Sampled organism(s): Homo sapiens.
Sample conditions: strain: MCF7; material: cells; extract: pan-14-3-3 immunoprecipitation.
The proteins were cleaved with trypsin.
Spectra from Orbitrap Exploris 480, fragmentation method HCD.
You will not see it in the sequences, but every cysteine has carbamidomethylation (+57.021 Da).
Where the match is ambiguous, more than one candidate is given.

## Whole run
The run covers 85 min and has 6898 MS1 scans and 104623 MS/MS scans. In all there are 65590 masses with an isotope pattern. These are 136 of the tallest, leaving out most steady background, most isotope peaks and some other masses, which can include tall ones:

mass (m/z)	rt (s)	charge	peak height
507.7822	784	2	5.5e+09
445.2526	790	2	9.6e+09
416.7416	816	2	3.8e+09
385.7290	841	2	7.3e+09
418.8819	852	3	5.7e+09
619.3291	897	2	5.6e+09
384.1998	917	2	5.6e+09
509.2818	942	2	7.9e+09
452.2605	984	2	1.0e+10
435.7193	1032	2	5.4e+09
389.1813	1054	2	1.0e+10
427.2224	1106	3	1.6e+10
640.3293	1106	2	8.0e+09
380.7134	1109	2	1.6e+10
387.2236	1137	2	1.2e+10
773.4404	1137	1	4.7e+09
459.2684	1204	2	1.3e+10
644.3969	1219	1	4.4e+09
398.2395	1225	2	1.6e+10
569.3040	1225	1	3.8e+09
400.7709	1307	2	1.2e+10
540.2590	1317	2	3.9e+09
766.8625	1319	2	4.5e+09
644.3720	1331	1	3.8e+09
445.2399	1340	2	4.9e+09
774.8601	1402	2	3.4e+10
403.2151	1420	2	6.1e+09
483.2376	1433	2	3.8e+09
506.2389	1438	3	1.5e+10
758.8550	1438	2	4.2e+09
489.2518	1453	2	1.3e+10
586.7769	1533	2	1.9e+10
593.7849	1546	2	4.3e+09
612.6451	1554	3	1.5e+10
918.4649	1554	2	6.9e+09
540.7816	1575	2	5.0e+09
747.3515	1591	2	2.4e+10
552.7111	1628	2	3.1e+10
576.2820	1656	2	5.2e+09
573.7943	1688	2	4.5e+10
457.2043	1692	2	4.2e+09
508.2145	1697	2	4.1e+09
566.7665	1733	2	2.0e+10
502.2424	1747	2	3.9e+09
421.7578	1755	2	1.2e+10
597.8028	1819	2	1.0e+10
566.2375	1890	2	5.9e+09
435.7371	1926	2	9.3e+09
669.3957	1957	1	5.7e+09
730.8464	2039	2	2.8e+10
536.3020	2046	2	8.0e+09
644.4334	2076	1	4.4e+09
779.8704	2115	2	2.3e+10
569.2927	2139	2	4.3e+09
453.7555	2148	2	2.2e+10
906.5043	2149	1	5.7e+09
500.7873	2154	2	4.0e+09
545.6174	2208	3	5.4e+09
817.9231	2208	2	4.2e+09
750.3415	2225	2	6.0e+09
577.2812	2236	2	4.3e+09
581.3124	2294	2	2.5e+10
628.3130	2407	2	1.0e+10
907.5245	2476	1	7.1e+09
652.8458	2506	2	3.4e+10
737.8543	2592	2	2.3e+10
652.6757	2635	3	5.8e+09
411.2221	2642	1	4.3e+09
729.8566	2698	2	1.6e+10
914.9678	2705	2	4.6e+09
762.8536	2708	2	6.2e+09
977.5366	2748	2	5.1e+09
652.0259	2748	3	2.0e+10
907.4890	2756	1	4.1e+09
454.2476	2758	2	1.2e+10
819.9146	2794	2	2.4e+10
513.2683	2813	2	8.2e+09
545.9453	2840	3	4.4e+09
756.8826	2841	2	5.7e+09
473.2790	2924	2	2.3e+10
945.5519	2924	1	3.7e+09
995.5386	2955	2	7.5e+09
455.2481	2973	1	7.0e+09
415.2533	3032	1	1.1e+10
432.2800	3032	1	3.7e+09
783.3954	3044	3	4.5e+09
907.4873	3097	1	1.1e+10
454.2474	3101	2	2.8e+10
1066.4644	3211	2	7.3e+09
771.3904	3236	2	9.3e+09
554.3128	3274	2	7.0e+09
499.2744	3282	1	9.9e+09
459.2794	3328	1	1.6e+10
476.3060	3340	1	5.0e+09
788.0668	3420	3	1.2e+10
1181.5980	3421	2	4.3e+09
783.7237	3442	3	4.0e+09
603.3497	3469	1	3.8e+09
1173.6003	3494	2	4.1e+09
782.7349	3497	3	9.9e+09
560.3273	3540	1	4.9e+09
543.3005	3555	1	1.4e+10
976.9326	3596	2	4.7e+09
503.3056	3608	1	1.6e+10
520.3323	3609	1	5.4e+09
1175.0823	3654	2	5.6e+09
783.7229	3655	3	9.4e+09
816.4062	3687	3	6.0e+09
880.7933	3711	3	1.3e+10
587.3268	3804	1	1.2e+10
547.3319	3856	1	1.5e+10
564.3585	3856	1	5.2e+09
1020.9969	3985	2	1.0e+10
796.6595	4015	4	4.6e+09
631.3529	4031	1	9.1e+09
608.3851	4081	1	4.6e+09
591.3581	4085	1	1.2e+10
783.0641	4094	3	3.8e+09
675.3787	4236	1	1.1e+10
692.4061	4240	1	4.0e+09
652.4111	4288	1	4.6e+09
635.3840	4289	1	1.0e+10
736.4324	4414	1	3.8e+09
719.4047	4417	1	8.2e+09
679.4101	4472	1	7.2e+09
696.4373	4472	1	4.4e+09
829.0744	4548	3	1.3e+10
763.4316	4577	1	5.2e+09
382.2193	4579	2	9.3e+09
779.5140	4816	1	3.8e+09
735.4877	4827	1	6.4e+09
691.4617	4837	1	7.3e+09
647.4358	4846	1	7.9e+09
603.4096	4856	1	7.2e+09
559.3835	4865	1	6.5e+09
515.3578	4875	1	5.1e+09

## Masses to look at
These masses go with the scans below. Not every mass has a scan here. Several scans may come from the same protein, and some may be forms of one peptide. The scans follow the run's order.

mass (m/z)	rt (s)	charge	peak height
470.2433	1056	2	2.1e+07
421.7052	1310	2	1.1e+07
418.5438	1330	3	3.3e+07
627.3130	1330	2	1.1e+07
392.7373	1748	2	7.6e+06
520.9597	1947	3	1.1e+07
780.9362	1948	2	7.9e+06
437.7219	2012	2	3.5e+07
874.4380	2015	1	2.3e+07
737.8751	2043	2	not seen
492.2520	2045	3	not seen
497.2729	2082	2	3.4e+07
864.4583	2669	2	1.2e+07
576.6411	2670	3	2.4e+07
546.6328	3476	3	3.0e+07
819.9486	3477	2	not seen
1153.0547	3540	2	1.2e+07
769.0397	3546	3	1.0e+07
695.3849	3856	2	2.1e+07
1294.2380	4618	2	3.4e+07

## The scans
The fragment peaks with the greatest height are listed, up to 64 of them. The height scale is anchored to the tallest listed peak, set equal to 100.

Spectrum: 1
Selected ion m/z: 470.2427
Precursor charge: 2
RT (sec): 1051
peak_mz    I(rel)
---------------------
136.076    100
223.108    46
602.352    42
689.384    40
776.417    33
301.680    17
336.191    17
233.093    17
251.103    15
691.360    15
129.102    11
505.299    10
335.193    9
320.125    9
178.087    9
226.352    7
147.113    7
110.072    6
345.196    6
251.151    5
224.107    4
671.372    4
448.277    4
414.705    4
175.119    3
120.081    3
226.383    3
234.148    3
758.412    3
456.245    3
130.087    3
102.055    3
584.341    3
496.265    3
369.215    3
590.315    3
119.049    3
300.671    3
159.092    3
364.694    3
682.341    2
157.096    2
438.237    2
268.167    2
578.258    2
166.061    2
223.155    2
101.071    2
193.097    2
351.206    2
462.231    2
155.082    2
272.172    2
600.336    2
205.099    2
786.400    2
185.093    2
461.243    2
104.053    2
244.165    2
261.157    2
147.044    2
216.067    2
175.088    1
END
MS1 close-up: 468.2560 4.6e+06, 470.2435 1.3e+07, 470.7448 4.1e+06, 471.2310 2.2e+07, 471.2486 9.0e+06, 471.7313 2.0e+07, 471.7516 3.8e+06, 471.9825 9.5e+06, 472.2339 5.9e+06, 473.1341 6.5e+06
Candidate: YSSPGLTSK [firm, 99%]
Source protein: Target of rapamycin complex 2 subunit MAPKAP1 (MAPKAP1, Q9BPZ7)
Annotation: y1-H2O 129.102 | y1-NH3 130.087 | imm. Y 136.076 | y1 147.113 | int(PG) 155.082 | int(SP-CO) 157.096 | int(SP) 185.093 | a2 223.108 | b2-H2O 233.093 | y2 234.148 | b2 251.103 | int(PGL) 268.167 | y6++ 301.680 | b3-H2O 320.125 | y3 335.193 | y7-H2O++ 336.191 | y7++ 345.196 | int(PGLT) 369.215 | y4 448.277 | int(PGLTS) 456.245 | precursor-H2O++ 461.243 | y5 505.299 | y6-H2O 584.341 | y6 602.352 | y7-H2O 671.372 | y7 689.384 | y8-H2O 758.412 | y8 776.417

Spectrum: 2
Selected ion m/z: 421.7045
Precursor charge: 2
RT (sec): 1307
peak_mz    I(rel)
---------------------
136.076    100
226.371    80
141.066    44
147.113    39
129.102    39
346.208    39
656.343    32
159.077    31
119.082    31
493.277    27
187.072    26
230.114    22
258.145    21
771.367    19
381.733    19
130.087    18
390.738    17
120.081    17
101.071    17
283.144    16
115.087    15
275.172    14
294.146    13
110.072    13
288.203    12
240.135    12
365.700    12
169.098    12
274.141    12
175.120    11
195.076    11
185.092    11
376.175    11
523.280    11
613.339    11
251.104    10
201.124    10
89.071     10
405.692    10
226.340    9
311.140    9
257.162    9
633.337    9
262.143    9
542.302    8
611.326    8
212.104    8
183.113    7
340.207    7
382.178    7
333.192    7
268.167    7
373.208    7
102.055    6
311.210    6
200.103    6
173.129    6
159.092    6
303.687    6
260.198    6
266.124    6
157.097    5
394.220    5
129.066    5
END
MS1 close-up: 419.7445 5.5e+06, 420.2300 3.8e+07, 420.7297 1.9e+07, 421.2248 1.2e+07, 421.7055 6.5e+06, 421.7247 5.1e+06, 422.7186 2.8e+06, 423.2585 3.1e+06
Candidate: ADYFAQK [firm, 99%]
Source protein: Target of rapamycin complex 2 subunit MAPKAP1 (MAPKAP1, Q9BPZ7)
Annotation: imm. Q 101.071 | imm. F 120.081 | y1-H2O 129.102 | y1-NH3 130.087 | imm. Y 136.076 | y1 147.113 | a2 159.077 | b2 187.072 | y2-H2O 257.162 | y2-NH3 258.145 | y2 275.172 | y3 346.208 | int(YFA) 382.178 | y4 493.277 | y5 656.343 | y6 771.367

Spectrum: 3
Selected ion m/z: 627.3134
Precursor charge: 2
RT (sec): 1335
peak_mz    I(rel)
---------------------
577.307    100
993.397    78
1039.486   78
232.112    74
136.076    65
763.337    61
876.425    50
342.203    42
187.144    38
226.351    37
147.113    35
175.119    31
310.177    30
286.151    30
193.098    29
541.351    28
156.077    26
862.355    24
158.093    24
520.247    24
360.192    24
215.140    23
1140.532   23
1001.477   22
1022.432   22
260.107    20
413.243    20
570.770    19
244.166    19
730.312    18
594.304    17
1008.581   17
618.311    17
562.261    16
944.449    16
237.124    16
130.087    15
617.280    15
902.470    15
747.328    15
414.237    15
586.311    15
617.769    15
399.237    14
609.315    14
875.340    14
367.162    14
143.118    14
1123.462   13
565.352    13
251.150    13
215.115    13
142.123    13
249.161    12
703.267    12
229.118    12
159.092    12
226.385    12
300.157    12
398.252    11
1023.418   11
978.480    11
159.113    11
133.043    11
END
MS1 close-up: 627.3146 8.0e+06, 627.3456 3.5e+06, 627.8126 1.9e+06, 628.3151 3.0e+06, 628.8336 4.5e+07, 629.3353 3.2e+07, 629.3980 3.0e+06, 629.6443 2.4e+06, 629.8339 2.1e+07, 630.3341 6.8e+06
Candidate: LTYLSNHDYK [firm, 99%]
Source protein: Target of rapamycin complex 2 subunit MAPKAP1 (MAPKAP1, Q9BPZ7)
Annotation: y1-NH3 130.087 | imm. Y 136.076 | y1 147.113 | a2 187.144 | b2 215.140 | y2 310.177 | b3-H2O 360.192 | y8++ 520.247 | y4 562.261 | y9++ 570.770 | precursor-H2O++ 618.311 | y6 763.337 | y7 876.425 | b8 944.449 | y8 1039.486 | y9 1140.532

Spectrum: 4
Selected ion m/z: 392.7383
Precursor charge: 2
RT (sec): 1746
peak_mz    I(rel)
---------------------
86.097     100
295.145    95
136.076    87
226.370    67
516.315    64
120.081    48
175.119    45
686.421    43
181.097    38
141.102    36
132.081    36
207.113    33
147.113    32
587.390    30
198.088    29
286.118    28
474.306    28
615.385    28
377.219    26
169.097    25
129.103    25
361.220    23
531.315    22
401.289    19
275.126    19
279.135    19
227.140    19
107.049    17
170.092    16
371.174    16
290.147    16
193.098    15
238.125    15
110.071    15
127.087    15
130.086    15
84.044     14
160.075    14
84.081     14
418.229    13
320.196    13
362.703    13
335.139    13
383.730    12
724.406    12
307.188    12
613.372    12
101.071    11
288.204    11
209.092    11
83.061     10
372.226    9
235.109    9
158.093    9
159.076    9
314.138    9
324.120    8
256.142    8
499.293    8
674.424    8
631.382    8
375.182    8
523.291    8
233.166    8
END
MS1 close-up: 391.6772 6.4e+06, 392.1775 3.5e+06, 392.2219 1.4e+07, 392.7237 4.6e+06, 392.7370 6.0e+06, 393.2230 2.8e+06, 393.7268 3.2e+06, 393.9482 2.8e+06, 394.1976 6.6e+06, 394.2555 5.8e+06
Candidate: QS(-h2o)ILSVR [tentative, 45%]; alternatively none of these [tentative, 55%]
Source protein: Target of rapamycin complex 2 subunit MAPKAP1 (MAPKAP1, Q9BPZ7), if the peptide is right
Annotation: imm. Q-NH3 84.044 | imm. L/I 86.097 | a1 101.071 | y1-NH3 158.093 | a2 170.092 | y1 175.119 | b2 198.088 | y6-NH3++ 320.196 | y3 361.220 | precursor-H2O++ 383.730 | y4 474.306 | y5 587.390

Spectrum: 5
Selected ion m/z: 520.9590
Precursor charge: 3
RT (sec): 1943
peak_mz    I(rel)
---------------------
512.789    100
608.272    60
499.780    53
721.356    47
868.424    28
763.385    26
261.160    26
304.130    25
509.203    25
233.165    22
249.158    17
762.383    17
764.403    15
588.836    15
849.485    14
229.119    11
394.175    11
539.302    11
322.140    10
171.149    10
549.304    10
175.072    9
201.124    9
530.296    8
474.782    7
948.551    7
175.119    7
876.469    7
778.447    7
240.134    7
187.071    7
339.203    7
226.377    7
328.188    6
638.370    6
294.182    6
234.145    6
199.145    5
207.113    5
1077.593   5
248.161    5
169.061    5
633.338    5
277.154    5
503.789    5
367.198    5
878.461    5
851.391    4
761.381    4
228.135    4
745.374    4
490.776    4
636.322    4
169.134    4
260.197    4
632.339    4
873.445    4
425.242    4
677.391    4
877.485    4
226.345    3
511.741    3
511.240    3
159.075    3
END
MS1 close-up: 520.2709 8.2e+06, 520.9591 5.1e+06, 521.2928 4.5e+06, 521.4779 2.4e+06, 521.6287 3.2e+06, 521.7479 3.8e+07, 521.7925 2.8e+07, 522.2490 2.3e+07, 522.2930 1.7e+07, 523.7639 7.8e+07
Candidate: EGVVVEVATKPAAYK [firm, 99%]
Source protein: Protein capicua homolog (CIC, Q96RK0)
Annotation: a2 159.075 | b2-H2O 169.061 | b2 187.071 | y6++ 339.203 | b4-H2O 367.198 | y8++ 425.242 | y9++ 474.782 | y10-H2O++ 530.296 | y10++ 539.302 | y5 549.304 | y11++ 588.836 | y12++ 638.370 | y7 778.447 | y8 849.485 | y9 948.551 | y10 1077.593
Likely also present: SSFLVDCSK, charge 2, m/z 521.75; its peaks: b2 175.072 | y2 234.145 | b3 322.140 | y3 394.175 | y4 509.203 | y5 608.272 | y6 721.356 | y7 868.424

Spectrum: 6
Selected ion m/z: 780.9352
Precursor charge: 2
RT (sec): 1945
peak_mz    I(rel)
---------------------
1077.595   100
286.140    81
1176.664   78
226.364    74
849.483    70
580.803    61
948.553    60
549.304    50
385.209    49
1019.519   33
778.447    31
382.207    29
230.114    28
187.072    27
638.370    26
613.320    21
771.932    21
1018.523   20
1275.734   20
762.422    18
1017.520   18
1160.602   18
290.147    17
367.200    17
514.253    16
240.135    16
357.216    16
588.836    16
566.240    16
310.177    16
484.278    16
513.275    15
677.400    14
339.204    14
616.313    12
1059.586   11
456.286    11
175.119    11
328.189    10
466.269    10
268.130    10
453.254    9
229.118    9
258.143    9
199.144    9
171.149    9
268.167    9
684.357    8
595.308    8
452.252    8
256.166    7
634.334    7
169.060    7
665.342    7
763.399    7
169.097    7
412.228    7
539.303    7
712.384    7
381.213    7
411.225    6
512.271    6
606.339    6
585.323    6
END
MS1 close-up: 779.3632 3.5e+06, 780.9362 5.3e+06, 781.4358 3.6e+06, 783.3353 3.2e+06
Same neutral mass as scan 5, in a different charge state and at about the same time. Shared peaks include that scan's y5, y7, y8, y9, y10, y10++, y11++ and y12++.
Candidate: EGVVVEVATKPAAYK [firm, 99%]
Source protein: Protein capicua homolog (CIC, Q96RK0)
Annotation: b2-H2O 169.060 | int(PA) 169.097 | int(VV-CO) 171.149 | b2 187.072 | int(VV) 199.144 | int(VE) 229.118 | int(PAA) 240.135 | int(GVV) 256.166 | a3 258.143 | b3-H2O 268.130 | b3 286.140 | y2 310.177 | int(VVE) 328.189 | a4 357.216 | b4-H2O 367.200 | y3 381.213 | b4 385.209 | y4 452.252 | a5 456.286 | b5-H2O 466.269 | b5 484.278 | y10++ 539.303 | y5 549.304 | a6 585.323 | y11++ 588.836 | b6-H2O 595.308 | b6 613.320 | y12++ 638.370 | y6 677.400 | b7 712.384 | precursor-H2O++ 771.932 | y7 778.447 | y8 849.483 | y9 948.553 | y10-H2O 1059.586 | y10 1077.595 | y11 1176.664 | y12 1275.734

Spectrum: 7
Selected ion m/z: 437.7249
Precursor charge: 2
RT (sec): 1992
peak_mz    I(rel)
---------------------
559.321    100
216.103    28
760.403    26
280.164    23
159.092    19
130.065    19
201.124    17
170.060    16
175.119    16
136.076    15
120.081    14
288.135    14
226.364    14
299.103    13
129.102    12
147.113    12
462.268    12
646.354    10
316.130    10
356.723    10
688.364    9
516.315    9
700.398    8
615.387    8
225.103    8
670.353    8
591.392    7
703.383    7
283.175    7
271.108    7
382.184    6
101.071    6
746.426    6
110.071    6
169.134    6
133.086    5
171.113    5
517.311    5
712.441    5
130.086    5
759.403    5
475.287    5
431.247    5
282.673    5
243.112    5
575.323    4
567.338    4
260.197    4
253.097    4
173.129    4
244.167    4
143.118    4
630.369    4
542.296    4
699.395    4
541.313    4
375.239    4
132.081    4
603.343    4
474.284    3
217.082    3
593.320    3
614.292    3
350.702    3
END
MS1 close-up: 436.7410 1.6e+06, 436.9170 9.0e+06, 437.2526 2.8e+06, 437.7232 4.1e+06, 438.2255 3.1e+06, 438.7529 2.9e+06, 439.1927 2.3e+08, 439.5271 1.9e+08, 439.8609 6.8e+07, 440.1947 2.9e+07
Candidate: WEPSLSR [firm, 98%]
Source protein: Protein capicua homolog (CIC, Q96RK0)
Annotation: imm. W 159.092 | y1 175.119 | y5++ 280.164 | a2 288.135 | b2 316.130 | y3 375.239 | y4 462.268 | y5-H2O 541.313 | y5-NH3 542.296 | y5 559.321 | y6-H2O 670.353 | y6 688.364

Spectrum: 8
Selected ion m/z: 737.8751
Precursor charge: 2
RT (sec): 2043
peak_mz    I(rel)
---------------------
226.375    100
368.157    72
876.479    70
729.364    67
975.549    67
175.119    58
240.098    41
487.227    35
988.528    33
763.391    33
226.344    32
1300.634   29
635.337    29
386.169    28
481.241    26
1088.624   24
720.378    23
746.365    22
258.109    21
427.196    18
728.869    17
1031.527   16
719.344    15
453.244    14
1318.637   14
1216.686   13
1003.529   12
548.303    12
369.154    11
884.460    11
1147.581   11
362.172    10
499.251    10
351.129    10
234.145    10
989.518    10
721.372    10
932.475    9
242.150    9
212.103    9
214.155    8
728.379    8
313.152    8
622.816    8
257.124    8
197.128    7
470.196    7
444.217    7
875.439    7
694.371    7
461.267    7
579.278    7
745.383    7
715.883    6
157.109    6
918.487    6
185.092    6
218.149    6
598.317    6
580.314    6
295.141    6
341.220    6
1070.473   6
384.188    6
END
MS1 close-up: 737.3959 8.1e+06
Candidate: RSQDLGVQFPGDR [firm, 99%]
Source protein: Protein capicua homolog (CIC, Q96RK0)
Annotation: y1-H2O 157.109 | y1 175.119 | y4-NH3 427.196 | y4 444.217 | b4-NH3 470.196 | b4 487.227 | y6 719.344 | precursor-H2O++ 728.869 | precursor-NH3++ 729.364 | y8 875.439 | b8 884.460 | y9 988.528 | a9 1003.529 | b9 1031.527 | b12 1300.634 | y12 1318.637

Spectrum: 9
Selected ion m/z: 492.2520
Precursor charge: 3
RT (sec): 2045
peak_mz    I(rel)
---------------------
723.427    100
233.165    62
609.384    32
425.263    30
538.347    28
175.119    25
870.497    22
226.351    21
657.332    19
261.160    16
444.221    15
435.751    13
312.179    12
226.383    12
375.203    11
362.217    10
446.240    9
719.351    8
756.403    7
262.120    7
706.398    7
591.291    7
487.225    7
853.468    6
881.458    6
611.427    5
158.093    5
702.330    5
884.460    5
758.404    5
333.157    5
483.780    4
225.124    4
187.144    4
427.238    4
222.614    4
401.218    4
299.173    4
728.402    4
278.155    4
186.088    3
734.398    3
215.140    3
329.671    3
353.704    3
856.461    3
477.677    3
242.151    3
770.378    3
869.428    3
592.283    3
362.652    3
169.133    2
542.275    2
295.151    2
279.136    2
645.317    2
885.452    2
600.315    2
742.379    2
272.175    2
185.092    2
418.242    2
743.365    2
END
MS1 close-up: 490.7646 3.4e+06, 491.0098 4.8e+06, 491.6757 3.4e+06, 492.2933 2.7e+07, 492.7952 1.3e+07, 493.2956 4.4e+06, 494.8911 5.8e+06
Same neutral mass as scan 8, at another charge and at about the same time. Shared peaks include scan 8's b4, b8, y1, y4 and y6.
Candidate: RSQDLGVQFPGDR [firm, 99%]
Source protein: Protein capicua homolog (CIC, Q96RK0)
Annotation: y1-NH3 158.093 | y1 175.119 | y4++ 222.614 | y4 444.221 | b4 487.225 | y5 591.291 | b5 600.315 | b6 657.332 | y6-NH3 702.330 | y6 719.351 | a7 728.402 | b7 756.403 | a8 856.461 | b8 884.460
Likely also present: LFNAIIHR, charge 2, m/z 492.29; its peaks: b2 261.160 | y2 312.179 | b3 375.203 | y3 425.263 | b4 446.240 | y4 538.347 | y5 609.384 | y6 723.427 | y7 870.497

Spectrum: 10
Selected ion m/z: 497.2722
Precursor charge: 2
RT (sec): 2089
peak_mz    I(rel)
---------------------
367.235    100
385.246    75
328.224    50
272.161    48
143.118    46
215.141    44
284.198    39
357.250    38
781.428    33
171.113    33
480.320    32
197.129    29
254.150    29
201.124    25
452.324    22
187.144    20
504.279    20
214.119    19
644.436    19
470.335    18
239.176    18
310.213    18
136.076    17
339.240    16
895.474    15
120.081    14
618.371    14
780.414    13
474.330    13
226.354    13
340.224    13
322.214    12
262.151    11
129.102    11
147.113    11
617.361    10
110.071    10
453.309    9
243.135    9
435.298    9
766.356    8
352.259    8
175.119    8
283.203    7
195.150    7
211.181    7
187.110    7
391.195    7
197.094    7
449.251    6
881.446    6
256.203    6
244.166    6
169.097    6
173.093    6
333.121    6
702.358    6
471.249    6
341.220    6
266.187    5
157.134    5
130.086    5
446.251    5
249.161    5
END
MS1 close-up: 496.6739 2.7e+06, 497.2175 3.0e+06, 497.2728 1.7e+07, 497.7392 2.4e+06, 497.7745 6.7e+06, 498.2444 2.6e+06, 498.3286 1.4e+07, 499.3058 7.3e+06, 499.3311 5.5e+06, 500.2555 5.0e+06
Candidate: VNYILESR [good, 90%]
Source protein: Target of rapamycin complex 2 subunit MAPKAP1 (MAPKAP1, Q9BPZ7)
Annotation: imm. Y 136.076 | y1 175.119 | b2-NH3 197.094 | b2 214.119 | y2 262.151 | y3 391.195 | y4 504.279 | y5 617.361

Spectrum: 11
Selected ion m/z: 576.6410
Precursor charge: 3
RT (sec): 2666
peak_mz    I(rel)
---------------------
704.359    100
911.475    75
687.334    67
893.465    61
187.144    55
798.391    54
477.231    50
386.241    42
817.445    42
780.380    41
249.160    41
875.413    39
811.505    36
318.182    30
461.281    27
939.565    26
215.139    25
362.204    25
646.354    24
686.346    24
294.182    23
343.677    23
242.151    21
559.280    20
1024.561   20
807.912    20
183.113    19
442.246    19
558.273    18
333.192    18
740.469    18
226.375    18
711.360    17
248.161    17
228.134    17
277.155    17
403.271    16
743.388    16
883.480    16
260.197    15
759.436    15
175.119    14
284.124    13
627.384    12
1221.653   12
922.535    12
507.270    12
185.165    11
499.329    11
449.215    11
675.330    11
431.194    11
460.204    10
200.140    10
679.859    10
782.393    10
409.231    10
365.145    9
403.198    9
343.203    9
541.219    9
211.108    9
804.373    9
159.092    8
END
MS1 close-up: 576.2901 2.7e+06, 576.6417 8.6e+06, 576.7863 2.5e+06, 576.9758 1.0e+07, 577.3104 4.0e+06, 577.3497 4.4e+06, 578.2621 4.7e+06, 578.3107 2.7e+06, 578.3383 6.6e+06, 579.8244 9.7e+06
Candidate: INAAHGFSLIQVDNTK [firm, 99%]
Source protein: Target of rapamycin complex 2 subunit MAPKAP1 (MAPKAP1, Q9BPZ7)
Annotation: a2 200.140 | b2-NH3 211.108 | b2 228.134 | int(IQ) 242.151 | y2 248.161 | y6-H2O++ 343.677 | y3 362.204 | y4-NH3 460.204 | int(FSLI) 461.281 | y4 477.231 | b5 507.270 | y5-NH3 559.280 | y12++ 679.859 | y6-H2O 686.346 | y6-NH3 687.334 | y6 704.359 | b7 711.360 | b8-H2O 780.380 | b8 798.391 | y15++ 807.912 | y7 817.445 | a9 883.480 | b9-H2O 893.465 | b9 911.475 | b10 1024.561 | y11 1221.653

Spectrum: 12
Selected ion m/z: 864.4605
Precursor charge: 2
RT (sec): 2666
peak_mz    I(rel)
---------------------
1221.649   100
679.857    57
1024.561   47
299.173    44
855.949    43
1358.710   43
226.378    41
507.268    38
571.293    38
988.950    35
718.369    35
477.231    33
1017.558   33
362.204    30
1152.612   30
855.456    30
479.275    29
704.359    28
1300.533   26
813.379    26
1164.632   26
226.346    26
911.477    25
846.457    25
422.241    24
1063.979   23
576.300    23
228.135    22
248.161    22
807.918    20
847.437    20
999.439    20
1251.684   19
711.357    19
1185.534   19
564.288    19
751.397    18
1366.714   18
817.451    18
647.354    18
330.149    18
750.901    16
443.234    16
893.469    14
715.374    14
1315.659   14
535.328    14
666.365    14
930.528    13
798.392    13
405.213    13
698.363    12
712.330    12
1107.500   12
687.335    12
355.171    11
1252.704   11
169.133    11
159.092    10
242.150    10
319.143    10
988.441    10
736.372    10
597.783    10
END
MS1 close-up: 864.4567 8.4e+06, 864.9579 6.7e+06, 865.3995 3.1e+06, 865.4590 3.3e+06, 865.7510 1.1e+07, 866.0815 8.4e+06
Same neutral mass as scan 11, in a different charge state and at about the same time. Recurring here: scan 11's y2, y3, y4, y6, y7, y11, y12++ and y15++.
Candidate: INAAHGFSLIQVDNTK [firm, 99%]
Source protein: Target of rapamycin complex 2 subunit MAPKAP1 (MAPKAP1, Q9BPZ7)
Annotation: b2 228.135 | int(IQ) 242.150 | y2 248.161 | b3 299.173 | y3 362.204 | int(GFSL) 405.213 | y4 477.231 | a5 479.275 | b5 507.268 | b6 564.288 | y5 576.300 | y12++ 679.857 | y6-NH3 687.335 | y6 704.359 | b7 711.357 | y13++ 715.374 | y14++ 750.901 | y14++ isotope 751.397 | b8 798.392 | y15++ 807.918 | y7 817.451 | precursor-H2O++ 855.456 | precursor-NH3++ 855.949 | b9-H2O 893.469 | b9 911.477 | y8 930.528 | y9 1017.558 | b10 1024.561 | b11 1152.612 | y10 1164.632 | y11 1221.649 | b12 1251.684 | y12 1358.710 | b13 1366.714

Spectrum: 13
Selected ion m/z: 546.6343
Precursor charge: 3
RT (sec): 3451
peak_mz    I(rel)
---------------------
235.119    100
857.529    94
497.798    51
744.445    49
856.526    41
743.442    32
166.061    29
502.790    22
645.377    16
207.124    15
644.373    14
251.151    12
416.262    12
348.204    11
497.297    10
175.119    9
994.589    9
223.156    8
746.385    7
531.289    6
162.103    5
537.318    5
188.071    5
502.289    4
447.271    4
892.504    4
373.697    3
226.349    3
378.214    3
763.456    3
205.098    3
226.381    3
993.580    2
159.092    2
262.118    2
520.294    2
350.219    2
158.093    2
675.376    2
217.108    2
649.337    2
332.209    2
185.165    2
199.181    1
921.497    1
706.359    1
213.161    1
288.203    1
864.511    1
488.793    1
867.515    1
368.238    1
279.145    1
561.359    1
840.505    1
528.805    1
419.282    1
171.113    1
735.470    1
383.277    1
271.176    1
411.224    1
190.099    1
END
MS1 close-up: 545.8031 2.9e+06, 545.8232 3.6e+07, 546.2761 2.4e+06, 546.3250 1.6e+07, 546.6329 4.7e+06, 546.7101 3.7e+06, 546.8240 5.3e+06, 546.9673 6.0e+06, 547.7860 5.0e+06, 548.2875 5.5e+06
Candidate: LLRPPWEPETMLR [good, 90%]
Source protein: Protein capicua homolog (CIC, Q96RK0)
Annotation: y1-NH3 158.093 | imm. W 159.092 | y1 175.119 | a2 199.181 | y2-NH3 271.176 | y2 288.203 | y6++ 373.697 | b3 383.277 | y4 520.294 | y5 649.337 | y11++ 706.359 | a6 735.470 | y6 746.385 | b6 763.456 | a7 864.511 | b7 892.504

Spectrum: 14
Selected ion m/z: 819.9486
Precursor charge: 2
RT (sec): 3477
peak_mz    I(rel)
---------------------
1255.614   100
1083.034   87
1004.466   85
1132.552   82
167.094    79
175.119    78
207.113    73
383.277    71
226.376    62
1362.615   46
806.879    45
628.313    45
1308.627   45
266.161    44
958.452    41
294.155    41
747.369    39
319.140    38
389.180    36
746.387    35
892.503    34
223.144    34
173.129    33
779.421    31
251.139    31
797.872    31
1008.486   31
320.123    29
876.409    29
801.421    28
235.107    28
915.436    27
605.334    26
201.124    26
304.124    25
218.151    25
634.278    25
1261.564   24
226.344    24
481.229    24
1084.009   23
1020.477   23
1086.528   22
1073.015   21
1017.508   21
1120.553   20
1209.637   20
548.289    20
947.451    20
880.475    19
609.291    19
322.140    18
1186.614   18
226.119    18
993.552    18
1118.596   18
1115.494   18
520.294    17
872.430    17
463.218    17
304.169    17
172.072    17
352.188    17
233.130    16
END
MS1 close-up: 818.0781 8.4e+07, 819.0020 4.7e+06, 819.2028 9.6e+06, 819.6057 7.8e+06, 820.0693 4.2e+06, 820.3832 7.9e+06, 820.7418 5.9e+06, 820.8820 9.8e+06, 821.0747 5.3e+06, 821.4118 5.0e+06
Candidate: LLRPPWEPETMLR picked at isotope +1 [tentative, 55%]; alternatively none of these [tentative, 45%]
Source protein: Protein capicua homolog (CIC, Q96RK0), if the peptide is right
Annotation: y1 175.119 | b3 383.277 | y4 520.294 | y10++ 628.313 | y6 746.387 | b7 892.503 | b9 1118.596 | y10 1255.614

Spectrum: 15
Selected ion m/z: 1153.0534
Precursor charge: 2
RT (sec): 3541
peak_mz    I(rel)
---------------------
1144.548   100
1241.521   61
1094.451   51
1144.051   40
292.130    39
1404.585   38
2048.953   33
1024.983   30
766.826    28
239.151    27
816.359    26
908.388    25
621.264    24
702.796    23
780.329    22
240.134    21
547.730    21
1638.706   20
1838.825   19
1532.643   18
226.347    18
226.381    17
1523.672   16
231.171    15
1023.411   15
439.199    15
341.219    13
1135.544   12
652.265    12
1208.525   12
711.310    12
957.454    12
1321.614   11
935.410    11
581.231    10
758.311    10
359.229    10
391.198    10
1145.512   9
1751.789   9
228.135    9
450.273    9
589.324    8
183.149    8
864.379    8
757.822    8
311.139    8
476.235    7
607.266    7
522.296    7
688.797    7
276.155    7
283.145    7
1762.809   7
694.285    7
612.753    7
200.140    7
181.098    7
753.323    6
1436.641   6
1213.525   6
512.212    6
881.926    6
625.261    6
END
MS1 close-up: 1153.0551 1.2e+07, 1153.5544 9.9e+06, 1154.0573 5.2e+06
Candidate: QKPISIDSDLLCACDLAEEK [firm, 99%]
Source protein: Target of rapamycin complex 2 subunit MAPKAP1 (MAPKAP1, Q9BPZ7)
Annotation: b2-H2O 239.151 | b2-NH3 240.134 | y2 276.155 | b4-NH3 450.273 | y4 476.235 | y5 589.324 | y7 864.379 | y8 935.410 | y18++ 1024.983 | precursor-H2O++ 1144.051 | precursor-NH3++ 1144.548 | y10 1208.525 | y11 1321.614 | y12 1436.641 | y13 1523.672 | y14 1638.706 | y15 1751.789 | y16 1838.825 | y18 2048.953

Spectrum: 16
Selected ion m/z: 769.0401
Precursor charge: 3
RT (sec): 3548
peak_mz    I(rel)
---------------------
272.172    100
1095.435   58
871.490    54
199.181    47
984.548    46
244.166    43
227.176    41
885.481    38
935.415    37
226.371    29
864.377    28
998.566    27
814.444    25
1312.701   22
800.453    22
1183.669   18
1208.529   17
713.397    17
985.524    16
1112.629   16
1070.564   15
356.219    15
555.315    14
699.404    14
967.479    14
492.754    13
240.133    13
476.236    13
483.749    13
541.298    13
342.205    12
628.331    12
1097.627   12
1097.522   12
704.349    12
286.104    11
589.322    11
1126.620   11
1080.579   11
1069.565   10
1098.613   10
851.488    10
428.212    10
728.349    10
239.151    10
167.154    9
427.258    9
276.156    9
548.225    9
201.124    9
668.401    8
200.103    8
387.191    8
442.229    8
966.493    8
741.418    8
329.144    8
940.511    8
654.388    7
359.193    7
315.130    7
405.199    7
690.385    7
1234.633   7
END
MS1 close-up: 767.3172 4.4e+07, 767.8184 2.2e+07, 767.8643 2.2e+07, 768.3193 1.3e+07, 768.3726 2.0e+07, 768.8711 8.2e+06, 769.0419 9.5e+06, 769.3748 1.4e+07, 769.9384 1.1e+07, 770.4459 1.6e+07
The same neutral mass as scan 15, in a different charge state and at about the same time. Shared peaks include that scan's y2, y4, y5, y7, y8 and y10.
Candidate: QKPISIDSDLLCACDLAEEK [firm, 99%]
Source protein: Target of rapamycin complex 2 subunit MAPKAP1 (MAPKAP1, Q9BPZ7)
Annotation: b2-H2O 239.151 | b2-NH3 240.133 | y2 276.156 | int(DLL) 342.205 | y3-H2O 387.191 | y3 405.199 | y4 476.236 | b9-H2O++ 483.749 | b9++ 492.754 | y9++ 548.225 | y5 589.322 | y6 704.349 | y7 864.377 | y8 935.415 | b9-H2O 966.493 | b9-NH3 967.479 | y9 1095.435 | y10 1208.529
Likely also present: LLEAQIATGGIIDPK, charge 2, m/z 769.94; its peaks: b2 227.176 | y2 244.166 | b3 356.219 | y3 359.193 | b4 427.258 | b5 555.315 | b6 668.401 | y7 699.404 | y8 800.453 | y9 871.490 | y11 1112.629 | y12 1183.669

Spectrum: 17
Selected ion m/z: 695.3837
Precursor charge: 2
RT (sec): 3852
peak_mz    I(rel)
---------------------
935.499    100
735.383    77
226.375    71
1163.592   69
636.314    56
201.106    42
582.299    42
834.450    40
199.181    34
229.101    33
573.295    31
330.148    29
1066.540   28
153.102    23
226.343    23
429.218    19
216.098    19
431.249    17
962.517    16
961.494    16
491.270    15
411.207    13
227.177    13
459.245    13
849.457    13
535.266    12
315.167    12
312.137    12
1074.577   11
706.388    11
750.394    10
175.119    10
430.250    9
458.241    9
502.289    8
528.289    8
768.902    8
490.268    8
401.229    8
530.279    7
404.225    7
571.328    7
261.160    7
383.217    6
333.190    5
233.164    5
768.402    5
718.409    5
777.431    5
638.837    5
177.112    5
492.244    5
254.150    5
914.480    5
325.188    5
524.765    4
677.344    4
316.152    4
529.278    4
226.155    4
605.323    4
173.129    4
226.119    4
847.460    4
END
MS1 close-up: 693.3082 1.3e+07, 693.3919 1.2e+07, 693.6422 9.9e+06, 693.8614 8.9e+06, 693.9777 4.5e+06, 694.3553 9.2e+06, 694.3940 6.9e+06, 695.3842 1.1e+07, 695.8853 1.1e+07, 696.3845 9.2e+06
Candidate: LLPMTVVTMASAR [firm, 99%]
Source protein: Target of rapamycin complex 2 subunit MAPKAP1 (MAPKAP1, Q9BPZ7)
Annotation: y1 175.119 | a2 199.181 | int(PM-CO) 201.106 | b2 227.177 | int(PM) 229.101 | int(PMT-H2O) 312.137 | int(PMT) 330.148 | y3 333.190 | y4 404.225 | int(PMTV) 429.218 | y9-H2O++ 459.245 | y10-H2O++ 524.765 | int(PMTVV) 528.289 | y5 535.266 | y11-H2O++ 573.295 | y11++ 582.299 | y6 636.314 | y12++ 638.837 | y7 735.383 | y8 834.450 | y9 935.499 | y10 1066.540 | y11 1163.592

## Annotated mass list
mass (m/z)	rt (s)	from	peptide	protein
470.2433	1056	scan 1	YSSPGLTSK	MAPKAP1
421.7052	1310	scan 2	ADYFAQK	MAPKAP1
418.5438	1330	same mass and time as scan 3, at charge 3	LTYLSNHDYK	MAPKAP1
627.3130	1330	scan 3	LTYLSNHDYK	MAPKAP1
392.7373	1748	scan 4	QS(-h2o)ILSVR (only a guess)	MAPKAP1, if the peptide is right
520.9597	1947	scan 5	EGVVVEVATKPAAYK	CIC
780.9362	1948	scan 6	EGVVVEVATKPAAYK	CIC
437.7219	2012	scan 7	WEPSLSR	CIC
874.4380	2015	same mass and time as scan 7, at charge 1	WEPSLSR	CIC
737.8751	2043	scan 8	RSQDLGVQFPGDR	CIC
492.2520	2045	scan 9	RSQDLGVQFPGDR	CIC
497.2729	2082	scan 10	VNYILESR	MAPKAP1
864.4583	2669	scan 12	INAAHGFSLIQVDNTK	MAPKAP1
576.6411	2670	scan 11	INAAHGFSLIQVDNTK	MAPKAP1
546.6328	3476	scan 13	LLRPPWEPETMLR	CIC
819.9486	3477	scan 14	LLRPPWEPETMLR picked at isotope +1 (uncertain)	CIC, if the peptide is right
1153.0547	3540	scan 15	QKPISIDSDLLCACDLAEEK	MAPKAP1
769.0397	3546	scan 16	QKPISIDSDLLCACDLAEEK	MAPKAP1
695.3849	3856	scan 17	LLPMTVVTMASAR	MAPKAP1
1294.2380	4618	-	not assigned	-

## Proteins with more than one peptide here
- Scans 1, 2, 3, 10, 11, 12, 15, 16 and 17: 7 peptides of Target of rapamycin complex 2 subunit MAPKAP1 (MAPKAP1, Q9BPZ7). These scans cover residues 190-202, 268-276, 283-298, 427-446, 455-464, 482-489 and 495-501 of its 522 residues. Scan 4 may belong here too.
- Scans 5, 6, 7, 8, 9 and 13: 4 peptides of Protein capicua homolog (CIC, Q96RK0). These scans cover residues 102-108, 226-238, 283-297 and 338-350 of its 2517 residues. Scan 14 may belong here too.